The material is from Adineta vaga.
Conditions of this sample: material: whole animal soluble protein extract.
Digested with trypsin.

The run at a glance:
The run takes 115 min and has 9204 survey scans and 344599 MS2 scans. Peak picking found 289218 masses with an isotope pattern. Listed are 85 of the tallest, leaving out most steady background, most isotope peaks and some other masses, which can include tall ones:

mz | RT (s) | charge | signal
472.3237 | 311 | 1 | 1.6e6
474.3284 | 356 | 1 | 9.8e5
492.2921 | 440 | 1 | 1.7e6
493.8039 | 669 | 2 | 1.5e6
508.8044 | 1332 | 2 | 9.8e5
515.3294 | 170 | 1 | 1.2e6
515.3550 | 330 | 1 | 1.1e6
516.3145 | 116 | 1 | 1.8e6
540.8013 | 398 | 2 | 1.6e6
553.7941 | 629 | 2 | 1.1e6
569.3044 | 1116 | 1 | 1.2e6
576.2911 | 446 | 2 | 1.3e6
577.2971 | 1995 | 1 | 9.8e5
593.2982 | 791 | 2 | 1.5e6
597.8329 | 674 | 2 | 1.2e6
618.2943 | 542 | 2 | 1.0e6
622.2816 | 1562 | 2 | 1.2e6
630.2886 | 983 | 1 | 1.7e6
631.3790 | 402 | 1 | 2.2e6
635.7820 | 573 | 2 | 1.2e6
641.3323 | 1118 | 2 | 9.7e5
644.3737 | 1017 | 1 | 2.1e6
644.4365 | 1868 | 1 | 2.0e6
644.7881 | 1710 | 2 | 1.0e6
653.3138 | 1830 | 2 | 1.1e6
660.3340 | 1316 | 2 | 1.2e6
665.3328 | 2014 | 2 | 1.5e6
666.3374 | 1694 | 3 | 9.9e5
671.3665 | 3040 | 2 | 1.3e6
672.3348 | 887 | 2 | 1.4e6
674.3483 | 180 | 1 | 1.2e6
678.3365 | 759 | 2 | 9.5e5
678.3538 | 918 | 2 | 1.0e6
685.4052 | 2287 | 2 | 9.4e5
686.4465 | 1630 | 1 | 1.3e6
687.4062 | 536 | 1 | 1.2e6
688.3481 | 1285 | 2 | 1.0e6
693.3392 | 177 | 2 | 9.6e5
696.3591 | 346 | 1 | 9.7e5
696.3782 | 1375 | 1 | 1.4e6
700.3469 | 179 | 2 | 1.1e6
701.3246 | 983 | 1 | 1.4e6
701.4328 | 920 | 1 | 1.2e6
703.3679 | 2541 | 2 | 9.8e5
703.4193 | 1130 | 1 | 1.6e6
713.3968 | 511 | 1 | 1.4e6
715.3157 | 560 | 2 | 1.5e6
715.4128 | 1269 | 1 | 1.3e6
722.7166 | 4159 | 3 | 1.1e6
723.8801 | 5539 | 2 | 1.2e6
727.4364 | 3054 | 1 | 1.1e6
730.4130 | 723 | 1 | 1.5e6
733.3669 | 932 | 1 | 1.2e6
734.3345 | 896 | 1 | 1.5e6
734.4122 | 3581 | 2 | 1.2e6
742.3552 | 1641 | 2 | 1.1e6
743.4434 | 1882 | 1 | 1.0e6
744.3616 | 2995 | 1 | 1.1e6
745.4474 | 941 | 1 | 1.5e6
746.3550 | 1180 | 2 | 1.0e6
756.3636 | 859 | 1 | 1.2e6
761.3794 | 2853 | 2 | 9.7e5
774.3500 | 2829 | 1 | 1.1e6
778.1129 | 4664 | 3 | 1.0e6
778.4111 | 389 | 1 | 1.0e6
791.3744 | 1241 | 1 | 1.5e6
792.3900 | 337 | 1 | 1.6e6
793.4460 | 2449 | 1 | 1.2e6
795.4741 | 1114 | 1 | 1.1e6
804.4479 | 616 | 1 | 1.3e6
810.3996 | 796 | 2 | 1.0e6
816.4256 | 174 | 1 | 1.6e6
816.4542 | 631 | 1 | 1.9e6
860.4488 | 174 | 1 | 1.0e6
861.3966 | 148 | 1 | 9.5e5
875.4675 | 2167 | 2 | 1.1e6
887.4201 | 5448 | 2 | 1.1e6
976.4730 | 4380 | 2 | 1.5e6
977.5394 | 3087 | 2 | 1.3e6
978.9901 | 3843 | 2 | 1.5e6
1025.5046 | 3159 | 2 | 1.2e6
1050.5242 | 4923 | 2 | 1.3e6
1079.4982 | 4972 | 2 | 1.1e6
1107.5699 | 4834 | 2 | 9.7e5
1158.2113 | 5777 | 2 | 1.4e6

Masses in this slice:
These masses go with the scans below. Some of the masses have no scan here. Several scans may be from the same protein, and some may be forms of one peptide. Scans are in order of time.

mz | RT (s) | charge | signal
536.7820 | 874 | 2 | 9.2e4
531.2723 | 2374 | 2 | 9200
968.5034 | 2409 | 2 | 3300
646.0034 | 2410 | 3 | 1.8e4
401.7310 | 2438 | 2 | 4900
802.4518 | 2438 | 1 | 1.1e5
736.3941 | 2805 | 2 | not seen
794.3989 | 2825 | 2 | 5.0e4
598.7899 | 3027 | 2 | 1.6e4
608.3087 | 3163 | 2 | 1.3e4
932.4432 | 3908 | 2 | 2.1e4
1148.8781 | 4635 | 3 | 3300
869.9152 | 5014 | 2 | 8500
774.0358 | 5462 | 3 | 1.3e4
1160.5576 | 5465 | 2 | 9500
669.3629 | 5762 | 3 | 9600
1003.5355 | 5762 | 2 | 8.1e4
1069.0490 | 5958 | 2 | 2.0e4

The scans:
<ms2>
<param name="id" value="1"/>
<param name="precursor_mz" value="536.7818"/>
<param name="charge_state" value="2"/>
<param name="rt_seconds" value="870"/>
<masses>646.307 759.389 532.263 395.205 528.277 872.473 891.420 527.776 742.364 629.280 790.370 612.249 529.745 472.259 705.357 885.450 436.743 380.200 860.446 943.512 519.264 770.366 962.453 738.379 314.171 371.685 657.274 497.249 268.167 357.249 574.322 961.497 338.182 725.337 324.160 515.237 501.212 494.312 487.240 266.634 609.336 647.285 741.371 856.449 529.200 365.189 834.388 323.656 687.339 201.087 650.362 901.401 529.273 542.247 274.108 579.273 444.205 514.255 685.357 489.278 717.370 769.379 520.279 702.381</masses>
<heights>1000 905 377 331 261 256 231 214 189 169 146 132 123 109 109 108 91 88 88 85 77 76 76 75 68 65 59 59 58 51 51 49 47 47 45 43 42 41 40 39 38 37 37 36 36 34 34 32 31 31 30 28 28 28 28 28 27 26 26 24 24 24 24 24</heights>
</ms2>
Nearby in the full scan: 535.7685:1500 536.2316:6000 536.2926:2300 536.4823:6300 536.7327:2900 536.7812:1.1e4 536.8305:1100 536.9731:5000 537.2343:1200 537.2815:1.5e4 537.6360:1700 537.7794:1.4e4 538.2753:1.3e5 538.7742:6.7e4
Putative peptide: EAILNHGYR, 0.99
Matched peaks: 201.087 -> b2, 266.634 -> y4++, 314.171 -> b3, 323.656 -> y5++, 338.182 -> y2, 371.685 -> y6-NH3++, 380.200 -> y6++, 395.205 -> y3, 436.743 -> y7++, 472.259 -> y8++, 514.255 -> y4-H2O, 515.237 -> y4-NH3, 527.776 -> parent-H2O++, 528.277 -> parent-H2O++ isotope, 532.263 -> y4, 629.280 -> y5-NH3, 646.307 -> y5, 717.370 -> b7-H2O, 742.364 -> y6-NH3, 759.389 -> y6, 872.473 -> y7, 943.512 -> y8

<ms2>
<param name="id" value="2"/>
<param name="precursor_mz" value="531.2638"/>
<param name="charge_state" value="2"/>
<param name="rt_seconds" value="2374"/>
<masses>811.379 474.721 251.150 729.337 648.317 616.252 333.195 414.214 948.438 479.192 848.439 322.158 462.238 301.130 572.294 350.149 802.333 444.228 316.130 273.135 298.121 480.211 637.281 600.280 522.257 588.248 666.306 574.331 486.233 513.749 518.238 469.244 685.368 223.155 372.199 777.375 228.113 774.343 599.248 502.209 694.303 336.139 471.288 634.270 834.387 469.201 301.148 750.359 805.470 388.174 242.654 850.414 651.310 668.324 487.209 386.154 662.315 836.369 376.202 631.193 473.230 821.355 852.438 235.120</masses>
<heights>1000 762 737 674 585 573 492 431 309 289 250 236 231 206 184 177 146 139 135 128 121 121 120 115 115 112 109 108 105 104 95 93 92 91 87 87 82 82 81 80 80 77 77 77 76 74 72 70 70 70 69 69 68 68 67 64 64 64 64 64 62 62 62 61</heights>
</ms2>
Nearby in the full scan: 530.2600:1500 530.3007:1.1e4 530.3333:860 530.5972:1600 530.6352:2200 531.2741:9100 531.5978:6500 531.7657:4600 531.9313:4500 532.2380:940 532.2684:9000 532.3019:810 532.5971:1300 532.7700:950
Putative peptide: LHYWEWK, 0.95
Matched peaks: 223.155 -> a2, 251.150 -> b2, 273.135 -> internal HY-CO, 298.121 -> internal WE-H2O, 301.130 -> internal HY, 316.130 -> internal WE, 322.158 -> internal YW-CO, 333.195 -> y2, 350.149 -> internal YW, 414.214 -> b3, 444.228 -> y3-H2O, 462.238 -> y3, 474.721 -> y6++, 479.192 -> internal YWE, 487.209 -> internal HYW, 502.209 -> internal WEW, 522.257 -> parent-H2O++, 616.252 -> internal HYWE, 648.317 -> y4, 729.337 -> b5, 811.379 -> y5, 948.438 -> y6

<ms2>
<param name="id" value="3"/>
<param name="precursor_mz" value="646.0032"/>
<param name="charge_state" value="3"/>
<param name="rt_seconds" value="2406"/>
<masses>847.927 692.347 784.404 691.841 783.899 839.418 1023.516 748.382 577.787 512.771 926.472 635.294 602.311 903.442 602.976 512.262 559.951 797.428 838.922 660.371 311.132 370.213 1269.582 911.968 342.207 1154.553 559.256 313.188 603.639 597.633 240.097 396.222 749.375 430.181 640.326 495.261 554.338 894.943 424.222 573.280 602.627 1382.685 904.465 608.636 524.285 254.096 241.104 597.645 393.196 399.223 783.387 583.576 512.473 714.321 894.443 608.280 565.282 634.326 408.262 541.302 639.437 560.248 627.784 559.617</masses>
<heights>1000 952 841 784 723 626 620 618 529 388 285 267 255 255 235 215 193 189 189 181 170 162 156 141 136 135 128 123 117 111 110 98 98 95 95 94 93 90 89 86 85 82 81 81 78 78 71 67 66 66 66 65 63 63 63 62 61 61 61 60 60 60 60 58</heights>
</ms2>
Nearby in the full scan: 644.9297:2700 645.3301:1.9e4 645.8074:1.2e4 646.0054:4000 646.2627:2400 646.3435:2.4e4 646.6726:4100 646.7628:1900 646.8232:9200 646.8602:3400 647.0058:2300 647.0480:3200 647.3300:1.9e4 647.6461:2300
Putative peptide: IQQAILDMPEHDEIKR, 0.99
Matched peaks: 313.188 -> internal QAI, 370.213 -> b3, 399.223 -> y6++, 424.222 -> b4-NH3, 512.262 -> y8++, 554.338 -> b5, 577.787 -> y9++, 635.294 -> y10++, 640.326 -> parent-NH3+++, 660.371 -> y5, 691.841 -> y11++, 692.347 -> y11++ isotope, 748.382 -> y12++, 783.899 -> y13++, 784.404 -> y13++ isotope, 797.428 -> y6, 838.922 -> y14-H2O++, 839.418 -> y14-NH3++, 847.927 -> y14++, 903.442 -> y15-NH3++, 911.968 -> y15++, 926.472 -> y7, 1023.516 -> y8, 1154.553 -> y9, 1269.582 -> y10, 1382.685 -> y11

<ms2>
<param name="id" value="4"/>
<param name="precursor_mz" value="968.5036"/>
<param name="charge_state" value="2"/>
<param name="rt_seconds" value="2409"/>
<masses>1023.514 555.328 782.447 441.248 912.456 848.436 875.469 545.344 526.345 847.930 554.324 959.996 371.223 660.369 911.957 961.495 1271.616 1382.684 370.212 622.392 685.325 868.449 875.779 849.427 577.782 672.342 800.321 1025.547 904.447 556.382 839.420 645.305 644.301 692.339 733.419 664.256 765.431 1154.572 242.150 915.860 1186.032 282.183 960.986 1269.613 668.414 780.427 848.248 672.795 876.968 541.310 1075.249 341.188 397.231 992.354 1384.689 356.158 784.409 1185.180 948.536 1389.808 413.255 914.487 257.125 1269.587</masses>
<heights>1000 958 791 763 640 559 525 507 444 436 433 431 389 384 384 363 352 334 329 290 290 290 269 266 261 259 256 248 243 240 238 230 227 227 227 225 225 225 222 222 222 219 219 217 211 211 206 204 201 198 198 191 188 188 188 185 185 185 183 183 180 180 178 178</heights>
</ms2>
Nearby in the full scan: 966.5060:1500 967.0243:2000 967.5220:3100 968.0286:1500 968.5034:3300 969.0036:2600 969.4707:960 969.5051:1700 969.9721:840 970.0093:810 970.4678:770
The same neutral mass as scan 3, at another charge and at about the same time. The peaks in common include scan 3's y5, y8, y9, y9++, y10, y11, y14++ and y15++.
Putative peptide: IQQAILDMPEHDEIKR, 0.99
Matched peaks: 242.150 -> b2, 370.212 -> b3, 441.248 -> b4, 545.344 -> y4, 554.324 -> b5, 577.782 -> y9++, 660.369 -> y5, 782.447 -> b7, 839.420 -> y14-NH3++, 847.930 -> y14++, 848.436 -> y14++ isotope, 911.957 -> y15++, 912.456 -> y15++ isotope, 959.996 -> parent-NH3++, 1023.514 -> y8, 1154.572 -> y9, 1269.587 -> y10, 1382.684 -> y11

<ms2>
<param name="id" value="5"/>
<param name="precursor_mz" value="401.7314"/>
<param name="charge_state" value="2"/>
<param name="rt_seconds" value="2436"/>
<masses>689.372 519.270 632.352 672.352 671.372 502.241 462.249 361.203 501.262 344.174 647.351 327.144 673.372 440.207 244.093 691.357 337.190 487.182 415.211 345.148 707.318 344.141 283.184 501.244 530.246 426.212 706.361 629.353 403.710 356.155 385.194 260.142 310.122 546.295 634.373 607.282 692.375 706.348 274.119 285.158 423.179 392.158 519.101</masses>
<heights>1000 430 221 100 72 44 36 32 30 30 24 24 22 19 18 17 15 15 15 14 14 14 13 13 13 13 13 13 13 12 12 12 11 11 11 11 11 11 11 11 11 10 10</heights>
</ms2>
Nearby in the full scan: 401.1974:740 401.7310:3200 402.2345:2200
Putative peptide: LGLGTWR, 0.95
Matched peaks: 260.142 -> y4++, 344.174 -> y2-NH3, 361.203 -> y2, 462.249 -> y3, 501.262 -> y4-H2O, 502.241 -> y4-NH3, 519.270 -> y4, 632.352 -> y5, 671.372 -> y6-H2O, 672.352 -> y6-NH3, 689.372 -> y6

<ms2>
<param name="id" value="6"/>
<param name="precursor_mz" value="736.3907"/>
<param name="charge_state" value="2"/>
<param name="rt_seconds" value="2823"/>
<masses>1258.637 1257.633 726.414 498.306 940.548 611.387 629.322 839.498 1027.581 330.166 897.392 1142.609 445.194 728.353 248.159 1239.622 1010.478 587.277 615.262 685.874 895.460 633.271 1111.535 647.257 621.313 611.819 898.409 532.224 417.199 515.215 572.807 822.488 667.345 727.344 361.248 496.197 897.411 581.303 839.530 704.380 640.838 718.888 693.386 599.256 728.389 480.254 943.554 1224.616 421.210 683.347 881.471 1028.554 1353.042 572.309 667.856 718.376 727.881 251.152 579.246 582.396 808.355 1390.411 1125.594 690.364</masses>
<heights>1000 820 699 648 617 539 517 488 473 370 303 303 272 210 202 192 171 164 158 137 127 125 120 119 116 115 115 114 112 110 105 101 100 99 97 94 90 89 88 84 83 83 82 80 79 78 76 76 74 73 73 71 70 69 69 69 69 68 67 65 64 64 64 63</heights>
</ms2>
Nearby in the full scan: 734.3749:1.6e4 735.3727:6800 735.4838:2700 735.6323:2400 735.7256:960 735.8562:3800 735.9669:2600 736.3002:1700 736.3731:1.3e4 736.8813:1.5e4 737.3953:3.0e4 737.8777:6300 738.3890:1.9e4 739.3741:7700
Putative peptide: TIDDSTIDIHLTK, 0.99
Matched peaks: 248.159 -> y2, 251.152 -> internal IH, 330.166 -> b3, 361.248 -> y3, 417.199 -> a4, 445.194 -> b4, 498.306 -> y4, 532.224 -> b5, 611.387 -> y5, 615.262 -> b6-H2O, 629.322 -> y11++, 633.271 -> b6, 685.874 -> y12++, 726.414 -> y6, 727.881 -> parent-NH3++, 728.353 -> b7-H2O, 728.389 -> parent-NH3++ isotope, 822.488 -> y7-NH3, 839.498 -> y7, 940.548 -> y8, 1027.581 -> y9, 1111.535 -> b10, 1125.594 -> y10-NH3, 1142.609 -> y10, 1224.616 -> b11, 1239.622 -> y11-H2O, 1257.633 -> y11, 1258.637 -> y11 isotope

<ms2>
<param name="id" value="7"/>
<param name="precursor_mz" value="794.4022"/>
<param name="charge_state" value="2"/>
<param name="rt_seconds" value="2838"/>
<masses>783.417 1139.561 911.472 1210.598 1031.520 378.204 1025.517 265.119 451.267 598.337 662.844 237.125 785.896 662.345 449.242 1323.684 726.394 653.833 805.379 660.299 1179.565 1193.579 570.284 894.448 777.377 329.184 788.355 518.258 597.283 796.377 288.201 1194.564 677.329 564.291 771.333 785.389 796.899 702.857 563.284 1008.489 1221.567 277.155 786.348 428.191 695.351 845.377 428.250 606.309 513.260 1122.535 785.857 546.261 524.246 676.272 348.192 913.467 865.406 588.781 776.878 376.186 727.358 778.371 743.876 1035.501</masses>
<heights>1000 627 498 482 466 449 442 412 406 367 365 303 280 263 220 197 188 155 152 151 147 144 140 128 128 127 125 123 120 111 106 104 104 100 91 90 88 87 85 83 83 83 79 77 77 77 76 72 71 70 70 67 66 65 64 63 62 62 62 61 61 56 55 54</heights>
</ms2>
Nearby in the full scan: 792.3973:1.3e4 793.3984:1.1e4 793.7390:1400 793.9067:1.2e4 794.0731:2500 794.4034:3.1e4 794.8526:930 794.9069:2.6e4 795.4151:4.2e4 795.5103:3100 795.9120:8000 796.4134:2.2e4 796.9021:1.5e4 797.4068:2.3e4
Putative peptide: TYLANNQGQFYIR, 0.99
Matched peaks: 237.125 -> a2, 265.119 -> b2, 277.155 -> internal YL, 288.201 -> y2, 348.192 -> internal YLA, 378.204 -> b3, 428.191 -> internal ANNQ, 449.242 -> b4, 451.267 -> y3, 513.260 -> y8++, 546.261 -> b5-NH3, 563.284 -> b5, 570.284 -> y9++, 598.337 -> y4, 653.833 -> y11-NH3++, 660.299 -> b6-NH3, 662.345 -> y11++, 662.844 -> y11++ isotope, 677.329 -> b6, 726.394 -> y5, 743.876 -> y12++, 783.417 -> y6, 785.389 -> parent-H2O++, 788.355 -> b7-NH3, 805.379 -> b7, 845.377 -> b8-NH3, 894.448 -> y7-NH3, 911.472 -> y7, 1008.489 -> y8-NH3, 1025.517 -> y8, 1122.535 -> y9-NH3, 1139.561 -> y9, 1193.579 -> y10-NH3, 1210.598 -> y10, 1323.684 -> y11

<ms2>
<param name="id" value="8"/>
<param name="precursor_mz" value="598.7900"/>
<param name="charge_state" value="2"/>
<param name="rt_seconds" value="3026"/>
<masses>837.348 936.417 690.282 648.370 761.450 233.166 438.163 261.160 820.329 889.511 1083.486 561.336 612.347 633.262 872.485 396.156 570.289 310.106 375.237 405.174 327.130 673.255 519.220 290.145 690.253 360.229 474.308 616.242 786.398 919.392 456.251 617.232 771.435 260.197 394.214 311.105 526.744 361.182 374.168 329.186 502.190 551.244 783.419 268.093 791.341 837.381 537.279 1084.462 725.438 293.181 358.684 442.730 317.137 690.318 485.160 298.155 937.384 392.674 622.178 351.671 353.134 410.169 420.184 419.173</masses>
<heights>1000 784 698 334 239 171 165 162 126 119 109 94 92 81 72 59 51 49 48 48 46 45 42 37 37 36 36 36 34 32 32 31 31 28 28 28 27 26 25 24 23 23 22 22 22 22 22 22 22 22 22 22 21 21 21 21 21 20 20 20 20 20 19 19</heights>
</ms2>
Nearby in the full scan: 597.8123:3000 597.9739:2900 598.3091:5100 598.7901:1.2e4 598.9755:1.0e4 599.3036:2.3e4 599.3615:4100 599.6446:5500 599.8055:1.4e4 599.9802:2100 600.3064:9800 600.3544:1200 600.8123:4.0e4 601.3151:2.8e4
Putative peptide: LFVFGNNDDR, 0.99
Matched peaks: 233.166 -> a2, 261.160 -> b2, 290.145 -> y2, 317.137 -> y5++, 360.229 -> b3, 394.214 -> internal FVF, 405.174 -> y3, 410.169 -> y7-H2O++, 419.173 -> y7++, 502.190 -> y4-NH3, 519.220 -> y4, 633.262 -> y5, 673.255 -> y6-NH3, 690.282 -> y6, 820.329 -> y7-NH3, 837.348 -> y7, 919.392 -> y8-NH3, 936.417 -> y8, 1083.486 -> y9

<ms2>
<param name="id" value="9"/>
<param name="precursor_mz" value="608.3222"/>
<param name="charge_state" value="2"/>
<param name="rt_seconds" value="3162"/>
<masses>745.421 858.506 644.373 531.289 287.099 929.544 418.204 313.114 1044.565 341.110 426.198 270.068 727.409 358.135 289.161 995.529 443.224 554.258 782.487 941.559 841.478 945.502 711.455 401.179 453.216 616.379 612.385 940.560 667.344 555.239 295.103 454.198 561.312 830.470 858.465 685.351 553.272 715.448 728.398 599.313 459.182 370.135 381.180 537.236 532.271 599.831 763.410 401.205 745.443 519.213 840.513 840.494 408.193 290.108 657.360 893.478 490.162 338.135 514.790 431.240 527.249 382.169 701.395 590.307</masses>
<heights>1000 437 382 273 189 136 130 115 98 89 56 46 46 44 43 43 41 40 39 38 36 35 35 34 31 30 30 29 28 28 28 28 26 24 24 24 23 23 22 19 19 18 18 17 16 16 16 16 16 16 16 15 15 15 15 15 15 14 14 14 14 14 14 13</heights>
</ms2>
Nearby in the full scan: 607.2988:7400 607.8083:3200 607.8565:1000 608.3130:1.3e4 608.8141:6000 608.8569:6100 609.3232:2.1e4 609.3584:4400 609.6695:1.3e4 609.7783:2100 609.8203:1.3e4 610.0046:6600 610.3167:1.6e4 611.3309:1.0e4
Putative peptide: GNDALTLLENR, 0.99
Matched peaks: 287.099 -> b3, 289.161 -> y2, 341.110 -> b4-NH3, 358.135 -> b4, 401.179 -> y3-NH3, 401.205 -> internal DALT, 418.204 -> y3, 454.198 -> b5-NH3, 531.289 -> y4, 554.258 -> b6-H2O, 555.239 -> b6-NH3, 599.313 -> parent-H2O++, 644.373 -> y5, 657.360 -> a7, 667.344 -> b7-H2O, 685.351 -> b7, 727.409 -> y6-H2O, 728.398 -> y6-NH3, 745.421 -> y6, 840.494 -> y7-H2O, 841.478 -> y7-NH3, 858.506 -> y7, 929.544 -> y8, 1044.565 -> y9
Probably co-isolated: YLSAAVIINPR/2 at m/z 608.86, with 612.385 -> y5, 711.455 -> y6, 782.487 -> y7, 940.560 -> y9

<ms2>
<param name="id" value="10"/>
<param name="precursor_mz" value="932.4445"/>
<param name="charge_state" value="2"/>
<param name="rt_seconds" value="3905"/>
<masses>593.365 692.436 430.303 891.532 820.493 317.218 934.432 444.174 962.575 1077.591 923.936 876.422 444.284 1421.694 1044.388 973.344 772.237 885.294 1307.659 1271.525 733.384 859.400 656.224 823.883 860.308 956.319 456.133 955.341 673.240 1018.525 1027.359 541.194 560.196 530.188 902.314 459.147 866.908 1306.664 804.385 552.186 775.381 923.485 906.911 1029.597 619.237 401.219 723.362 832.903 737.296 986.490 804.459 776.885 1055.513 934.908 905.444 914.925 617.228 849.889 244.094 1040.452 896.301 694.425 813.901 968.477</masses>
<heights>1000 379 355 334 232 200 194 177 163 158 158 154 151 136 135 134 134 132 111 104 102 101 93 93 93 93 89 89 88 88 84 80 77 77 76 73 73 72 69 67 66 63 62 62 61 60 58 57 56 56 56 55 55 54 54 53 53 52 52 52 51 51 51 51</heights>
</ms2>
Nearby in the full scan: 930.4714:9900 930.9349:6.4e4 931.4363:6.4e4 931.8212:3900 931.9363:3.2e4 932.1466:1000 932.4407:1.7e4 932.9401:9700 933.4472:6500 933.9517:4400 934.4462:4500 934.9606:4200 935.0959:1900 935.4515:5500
Putative peptide: (ac)-ANSENDNDAAQVYLLGK, 0.99
Matched peaks: 244.094 -> internal EN, 317.218 -> y3, 430.303 -> y4, 444.174 -> b4, 459.147 -> internal NDND, 541.194 -> b5-NH3, 593.365 -> y5, 656.224 -> b6-NH3, 673.240 -> b6, 692.436 -> y6, 775.381 -> y14++, 820.493 -> y7, 866.908 -> y16-H2O++, 885.294 -> b8-NH3, 891.532 -> y8, 902.314 -> b8, 923.936 -> parent-NH3++, 955.341 -> b9-H2O, 956.319 -> b9-NH3, 962.575 -> y9, 973.344 -> b9, 1027.359 -> b10-NH3, 1044.388 -> b10, 1077.591 -> y10, 1271.525 -> b12, 1306.664 -> y12, 1307.659 -> y12 isotope

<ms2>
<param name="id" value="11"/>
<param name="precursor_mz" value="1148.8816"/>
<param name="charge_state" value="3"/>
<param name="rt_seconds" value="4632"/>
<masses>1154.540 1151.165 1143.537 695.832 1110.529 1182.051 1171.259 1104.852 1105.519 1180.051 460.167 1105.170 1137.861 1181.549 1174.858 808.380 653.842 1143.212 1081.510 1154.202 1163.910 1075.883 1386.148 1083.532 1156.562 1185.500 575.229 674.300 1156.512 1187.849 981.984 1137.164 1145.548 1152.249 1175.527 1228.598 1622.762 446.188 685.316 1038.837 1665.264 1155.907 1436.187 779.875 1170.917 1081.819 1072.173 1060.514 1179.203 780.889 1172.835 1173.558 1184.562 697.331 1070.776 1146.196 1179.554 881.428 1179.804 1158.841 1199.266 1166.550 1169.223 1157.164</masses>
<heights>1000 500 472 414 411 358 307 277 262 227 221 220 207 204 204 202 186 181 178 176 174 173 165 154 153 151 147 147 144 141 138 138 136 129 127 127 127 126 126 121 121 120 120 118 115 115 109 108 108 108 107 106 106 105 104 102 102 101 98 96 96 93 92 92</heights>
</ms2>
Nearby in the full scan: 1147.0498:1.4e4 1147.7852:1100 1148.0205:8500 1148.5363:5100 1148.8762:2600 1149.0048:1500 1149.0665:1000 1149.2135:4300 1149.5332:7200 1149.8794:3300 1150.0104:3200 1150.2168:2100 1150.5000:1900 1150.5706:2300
Putative peptide: none found

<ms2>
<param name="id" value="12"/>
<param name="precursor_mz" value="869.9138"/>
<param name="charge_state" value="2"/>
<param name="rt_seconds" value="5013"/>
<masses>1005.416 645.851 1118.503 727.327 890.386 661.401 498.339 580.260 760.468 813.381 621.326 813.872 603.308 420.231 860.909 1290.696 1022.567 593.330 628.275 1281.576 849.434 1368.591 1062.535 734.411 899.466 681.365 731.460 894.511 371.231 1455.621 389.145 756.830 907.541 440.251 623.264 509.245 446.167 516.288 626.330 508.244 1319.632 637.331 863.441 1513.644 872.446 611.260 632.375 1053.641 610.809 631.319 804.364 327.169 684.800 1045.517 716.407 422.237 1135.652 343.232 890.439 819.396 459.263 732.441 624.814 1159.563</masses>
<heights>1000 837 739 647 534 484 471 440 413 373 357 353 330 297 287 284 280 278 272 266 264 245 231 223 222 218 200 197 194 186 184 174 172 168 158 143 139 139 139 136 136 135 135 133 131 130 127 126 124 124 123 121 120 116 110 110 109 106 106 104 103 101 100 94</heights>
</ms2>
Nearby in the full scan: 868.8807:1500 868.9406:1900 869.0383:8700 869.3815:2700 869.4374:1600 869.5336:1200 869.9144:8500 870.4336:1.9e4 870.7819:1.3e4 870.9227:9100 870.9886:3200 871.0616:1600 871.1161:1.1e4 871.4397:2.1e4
Putative peptide: LLGSSYLDYFC(cam)C(cam)LK, 0.99
Matched peaks: 343.232 -> a4, 371.231 -> b4, 420.231 -> y3, 440.251 -> b5-H2O, 580.260 -> y4, 593.330 -> a6, 603.308 -> b6-H2O, 621.326 -> b6, 684.800 -> y10++, 716.407 -> b7-H2O, 727.327 -> y5, 734.411 -> b7, 756.830 -> y12++, 804.364 -> y13-H2O++, 813.381 -> y13++, 849.434 -> b8, 860.909 -> parent-H2O++, 890.386 -> y6, 1005.416 -> y7, 1118.503 -> y8, 1159.563 -> b10, 1281.576 -> y9, 1368.591 -> y10, 1455.621 -> y11

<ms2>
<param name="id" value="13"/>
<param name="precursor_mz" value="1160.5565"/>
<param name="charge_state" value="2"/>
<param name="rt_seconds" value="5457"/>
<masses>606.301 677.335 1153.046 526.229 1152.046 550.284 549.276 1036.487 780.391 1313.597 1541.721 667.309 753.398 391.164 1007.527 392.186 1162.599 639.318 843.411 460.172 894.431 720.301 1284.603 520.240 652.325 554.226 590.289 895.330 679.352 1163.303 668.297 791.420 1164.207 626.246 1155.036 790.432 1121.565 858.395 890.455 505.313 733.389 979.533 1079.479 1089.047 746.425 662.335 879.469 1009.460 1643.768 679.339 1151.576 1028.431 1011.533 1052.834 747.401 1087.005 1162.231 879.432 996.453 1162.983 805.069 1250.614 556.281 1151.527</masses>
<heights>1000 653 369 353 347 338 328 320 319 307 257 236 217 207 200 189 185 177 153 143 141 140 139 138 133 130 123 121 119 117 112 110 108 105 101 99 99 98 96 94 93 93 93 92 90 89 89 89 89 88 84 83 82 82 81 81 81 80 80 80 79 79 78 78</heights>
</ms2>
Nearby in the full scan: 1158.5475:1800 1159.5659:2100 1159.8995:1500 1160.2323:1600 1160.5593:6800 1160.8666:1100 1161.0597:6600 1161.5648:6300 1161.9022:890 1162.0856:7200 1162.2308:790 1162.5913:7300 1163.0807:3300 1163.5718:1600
Putative peptide: FQDYLLNLNYDMLAGPNYR, 0.99
Matched peaks: 391.164 -> b3, 520.240 -> internal QDYL, 526.229 -> a4, 549.276 -> y4, 554.226 -> b4, 606.301 -> y5, 639.318 -> a5, 667.309 -> b5, 677.335 -> y6, 780.391 -> b6, 790.432 -> y7, 894.431 -> b7, 1007.527 -> b8, 1036.487 -> y9, 1087.005 -> y18++, 1121.565 -> b9, 1152.046 -> parent-NH3++, 1284.603 -> b10, 1313.597 -> y11, 1643.768 -> b13

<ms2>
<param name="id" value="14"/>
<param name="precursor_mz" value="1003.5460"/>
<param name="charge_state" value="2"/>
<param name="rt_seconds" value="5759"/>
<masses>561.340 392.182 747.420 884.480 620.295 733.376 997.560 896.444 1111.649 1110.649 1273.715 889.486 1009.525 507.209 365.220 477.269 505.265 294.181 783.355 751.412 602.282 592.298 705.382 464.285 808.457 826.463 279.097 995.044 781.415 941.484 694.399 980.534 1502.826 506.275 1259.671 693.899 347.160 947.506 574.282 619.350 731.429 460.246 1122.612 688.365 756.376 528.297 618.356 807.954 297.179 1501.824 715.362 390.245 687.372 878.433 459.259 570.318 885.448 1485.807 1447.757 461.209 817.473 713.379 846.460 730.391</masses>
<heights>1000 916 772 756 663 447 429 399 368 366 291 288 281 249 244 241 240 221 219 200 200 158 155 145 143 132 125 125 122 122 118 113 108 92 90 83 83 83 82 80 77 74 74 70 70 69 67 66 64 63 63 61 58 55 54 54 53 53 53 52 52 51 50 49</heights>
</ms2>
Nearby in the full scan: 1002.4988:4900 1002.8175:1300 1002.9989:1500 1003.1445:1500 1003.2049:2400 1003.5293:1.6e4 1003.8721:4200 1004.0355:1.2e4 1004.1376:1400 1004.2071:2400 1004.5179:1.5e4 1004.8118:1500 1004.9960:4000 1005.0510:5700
Putative peptide: LDYIDLYLIHWPVAFK, 0.99
Matched peaks: 279.097 -> internal DY, 294.181 -> y2, 365.220 -> y3, 392.182 -> b3, 464.285 -> y4, 477.269 -> a4, 505.265 -> b4, 507.209 -> internal DYID, 561.340 -> y5, 592.298 -> a5, 602.282 -> b5-H2O, 620.295 -> b5, 693.899 -> y11++, 694.399 -> y11++ isotope, 705.382 -> a6, 715.362 -> b6-H2O, 730.391 -> y6-NH3, 733.376 -> b6, 747.420 -> y6, 751.412 -> y12++, 807.954 -> y13++, 878.433 -> b7-H2O, 884.480 -> y7, 889.486 -> y14++, 896.444 -> b7, 980.534 -> y8-NH3, 995.044 -> parent-NH3++, 997.560 -> y8, 1009.525 -> b8, 1110.649 -> y9, 1111.649 -> y9 isotope, 1122.612 -> b9, 1259.671 -> b10, 1273.715 -> y10, 1501.824 -> y12, 1502.826 -> y12 isotope

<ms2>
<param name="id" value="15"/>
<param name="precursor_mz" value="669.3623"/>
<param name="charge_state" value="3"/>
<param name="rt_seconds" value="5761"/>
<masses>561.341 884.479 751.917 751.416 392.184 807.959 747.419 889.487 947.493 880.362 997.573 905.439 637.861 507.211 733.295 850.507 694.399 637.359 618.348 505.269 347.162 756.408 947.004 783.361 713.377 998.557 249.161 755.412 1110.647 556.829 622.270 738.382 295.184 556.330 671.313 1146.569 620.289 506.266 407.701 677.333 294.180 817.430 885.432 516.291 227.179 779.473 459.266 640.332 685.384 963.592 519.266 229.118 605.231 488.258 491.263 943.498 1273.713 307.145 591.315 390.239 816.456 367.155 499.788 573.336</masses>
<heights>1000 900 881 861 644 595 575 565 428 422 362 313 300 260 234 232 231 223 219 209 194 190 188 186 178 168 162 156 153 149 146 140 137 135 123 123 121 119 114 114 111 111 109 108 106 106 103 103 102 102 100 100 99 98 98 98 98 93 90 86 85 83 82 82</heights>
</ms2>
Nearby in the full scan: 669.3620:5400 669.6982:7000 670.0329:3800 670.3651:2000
Same neutral mass as scan 14, at another charge and at about the same time. Shared peaks include scan 14's y6, y7, y8, y9, y10, y12++, y13++ and y14++.
Putative peptide: LDYIDLYLIHWPVAFK, 0.99
Matched peaks: 229.118 -> b2, 294.180 -> y2, 390.239 -> internal LYL, 392.184 -> b3, 505.269 -> b4, 507.211 -> internal DYID, 561.341 -> y5, 620.289 -> b5, 637.359 -> y10++, 637.861 -> y10++ isotope, 685.384 -> y11-NH3++, 747.419 -> y6, 751.416 -> y12++, 751.917 -> y12++ isotope, 807.959 -> y13++, 884.479 -> y7, 889.487 -> y14++, 947.004 -> y15++, 997.573 -> y8, 1110.647 -> y9, 1273.713 -> y10

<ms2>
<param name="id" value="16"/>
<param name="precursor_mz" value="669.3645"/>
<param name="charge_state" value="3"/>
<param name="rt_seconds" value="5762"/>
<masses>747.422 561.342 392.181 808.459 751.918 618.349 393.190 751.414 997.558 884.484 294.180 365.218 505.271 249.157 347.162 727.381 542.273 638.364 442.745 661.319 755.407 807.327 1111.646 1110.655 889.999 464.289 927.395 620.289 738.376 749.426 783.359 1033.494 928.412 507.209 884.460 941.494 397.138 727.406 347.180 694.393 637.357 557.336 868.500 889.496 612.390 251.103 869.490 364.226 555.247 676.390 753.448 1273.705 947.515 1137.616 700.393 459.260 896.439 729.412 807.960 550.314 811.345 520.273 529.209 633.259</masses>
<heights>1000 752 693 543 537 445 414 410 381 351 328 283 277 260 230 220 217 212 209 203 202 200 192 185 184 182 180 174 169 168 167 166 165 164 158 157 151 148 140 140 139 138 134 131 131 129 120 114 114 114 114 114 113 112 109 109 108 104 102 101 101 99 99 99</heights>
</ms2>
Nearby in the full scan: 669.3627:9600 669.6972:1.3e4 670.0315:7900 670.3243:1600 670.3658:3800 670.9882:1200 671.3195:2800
The same neutral mass as scan 14, in a different charge state and at about the same time. Recurring here: scan 14's y6, y7, y8, y9, y10, y12++, y13++ and y14++.
Putative peptide: LDYIDLYLIHWPVAFK, 0.99
Matched peaks: 294.180 -> y2, 365.218 -> y3, 392.181 -> b3, 442.745 -> y7++, 464.289 -> y4, 505.271 -> b4, 507.209 -> internal DYID, 550.314 -> internal LIHW, 561.342 -> y5, 620.289 -> b5, 637.357 -> y10++, 747.422 -> y6, 751.414 -> y12++, 751.918 -> y12++ isotope, 807.960 -> y13++, 884.484 -> y7, 889.496 -> y14++, 889.999 -> y14++ isotope, 896.439 -> b7, 997.558 -> y8, 1110.655 -> y9, 1273.705 -> y10

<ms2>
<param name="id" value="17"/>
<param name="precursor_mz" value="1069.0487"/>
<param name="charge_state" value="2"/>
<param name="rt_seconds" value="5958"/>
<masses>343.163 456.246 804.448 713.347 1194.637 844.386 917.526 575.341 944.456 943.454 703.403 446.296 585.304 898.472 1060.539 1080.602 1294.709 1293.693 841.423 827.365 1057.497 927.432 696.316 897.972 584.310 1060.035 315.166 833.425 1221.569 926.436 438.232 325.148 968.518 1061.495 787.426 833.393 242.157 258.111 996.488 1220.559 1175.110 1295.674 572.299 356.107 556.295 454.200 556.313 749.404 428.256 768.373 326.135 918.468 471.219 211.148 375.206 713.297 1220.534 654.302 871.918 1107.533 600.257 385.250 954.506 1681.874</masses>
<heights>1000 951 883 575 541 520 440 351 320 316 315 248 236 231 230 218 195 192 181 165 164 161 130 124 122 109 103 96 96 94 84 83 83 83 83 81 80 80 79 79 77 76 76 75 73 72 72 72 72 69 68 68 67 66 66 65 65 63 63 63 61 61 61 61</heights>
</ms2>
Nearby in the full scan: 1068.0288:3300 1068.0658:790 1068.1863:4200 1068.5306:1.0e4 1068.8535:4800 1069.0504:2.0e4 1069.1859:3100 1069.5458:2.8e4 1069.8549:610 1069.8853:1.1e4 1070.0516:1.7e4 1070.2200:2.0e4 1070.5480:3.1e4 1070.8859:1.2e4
Putative peptide: not identified

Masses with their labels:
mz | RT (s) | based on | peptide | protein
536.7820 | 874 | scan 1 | EAILNHGYR | MED4
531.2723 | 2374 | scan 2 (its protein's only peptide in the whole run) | LHYWEWK | AB hydrolase-1 domain-containing protein (A0A815UJ60) (rests on one peptide)
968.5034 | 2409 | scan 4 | IQQAILDMPEHDEIKR | CDK5 regulatory subunit-associated protein 3 (A0A815U3U5)
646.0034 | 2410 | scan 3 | IQQAILDMPEHDEIKR | CDK5 regulatory subunit-associated protein 3 (A0A815U3U5)
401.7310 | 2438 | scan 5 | LGLGTWR | MED4
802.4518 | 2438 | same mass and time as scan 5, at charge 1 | LGLGTWR | MED4
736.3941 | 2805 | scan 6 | TIDDSTIDIHLTK | a variant or close relative of CDK5 regulatory subunit-associated protein 3 (A0A815U3U5)
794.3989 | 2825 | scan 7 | TYLANNQGQFYIR | RCC1-like domain-containing protein (A0A813UEV1)
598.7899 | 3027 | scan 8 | LFVFGNNDDR | RCC1-like domain-containing protein (A0A813UEV1)
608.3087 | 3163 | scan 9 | GNDALTLLENR | CDK5 regulatory subunit-associated protein 3 (A0A815U3U5)
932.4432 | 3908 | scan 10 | (ac)-ANSENDNDAAQVYLLGK | a variant or close relative of RCC1-like domain-containing protein (A0A813UEV1)
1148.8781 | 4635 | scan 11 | no label | -
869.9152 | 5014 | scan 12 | LLGSSYLDYFC(cam)C(cam)LK | CDK5 regulatory subunit-associated protein 3 (A0A815U3U5)
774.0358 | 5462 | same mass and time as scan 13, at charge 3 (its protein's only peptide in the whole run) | FQDYLLNLNYDMLAGPNYR | Uncharacterized protein (A0A815MKL4) (rests on one peptide)
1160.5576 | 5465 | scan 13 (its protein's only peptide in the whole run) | FQDYLLNLNYDMLAGPNYR | Uncharacterized protein (A0A815MKL4) (rests on one peptide)
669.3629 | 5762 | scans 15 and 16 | LDYIDLYLIHWPVAFK | MED4
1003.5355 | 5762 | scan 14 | LDYIDLYLIHWPVAFK | MED4
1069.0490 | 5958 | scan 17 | no label | -

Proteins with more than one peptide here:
- Scans 1, 5, 14, 15 and 16: 3 peptides of Mediator of RNA polymerase II transcription subunit 4 (MED4, A0A813PBN3, Adineta ricciae). These scans cover residues 291-297, 309-317 and 380-395 of its 595 residues.
- Scans 3, 4, 6, 9 and 12: 4 peptides of CDK5 regulatory subunit-associated protein 3 (EDS130_LOCUS43226, A0A815U3U5, Adineta ricciae) or of its close relatives.
- Scans 7, 8 and 10: 3 peptides of RCC1-like domain-containing protein (EDS130_LOCUS5927, A0A813UEV1, Adineta ricciae) or of its close relatives.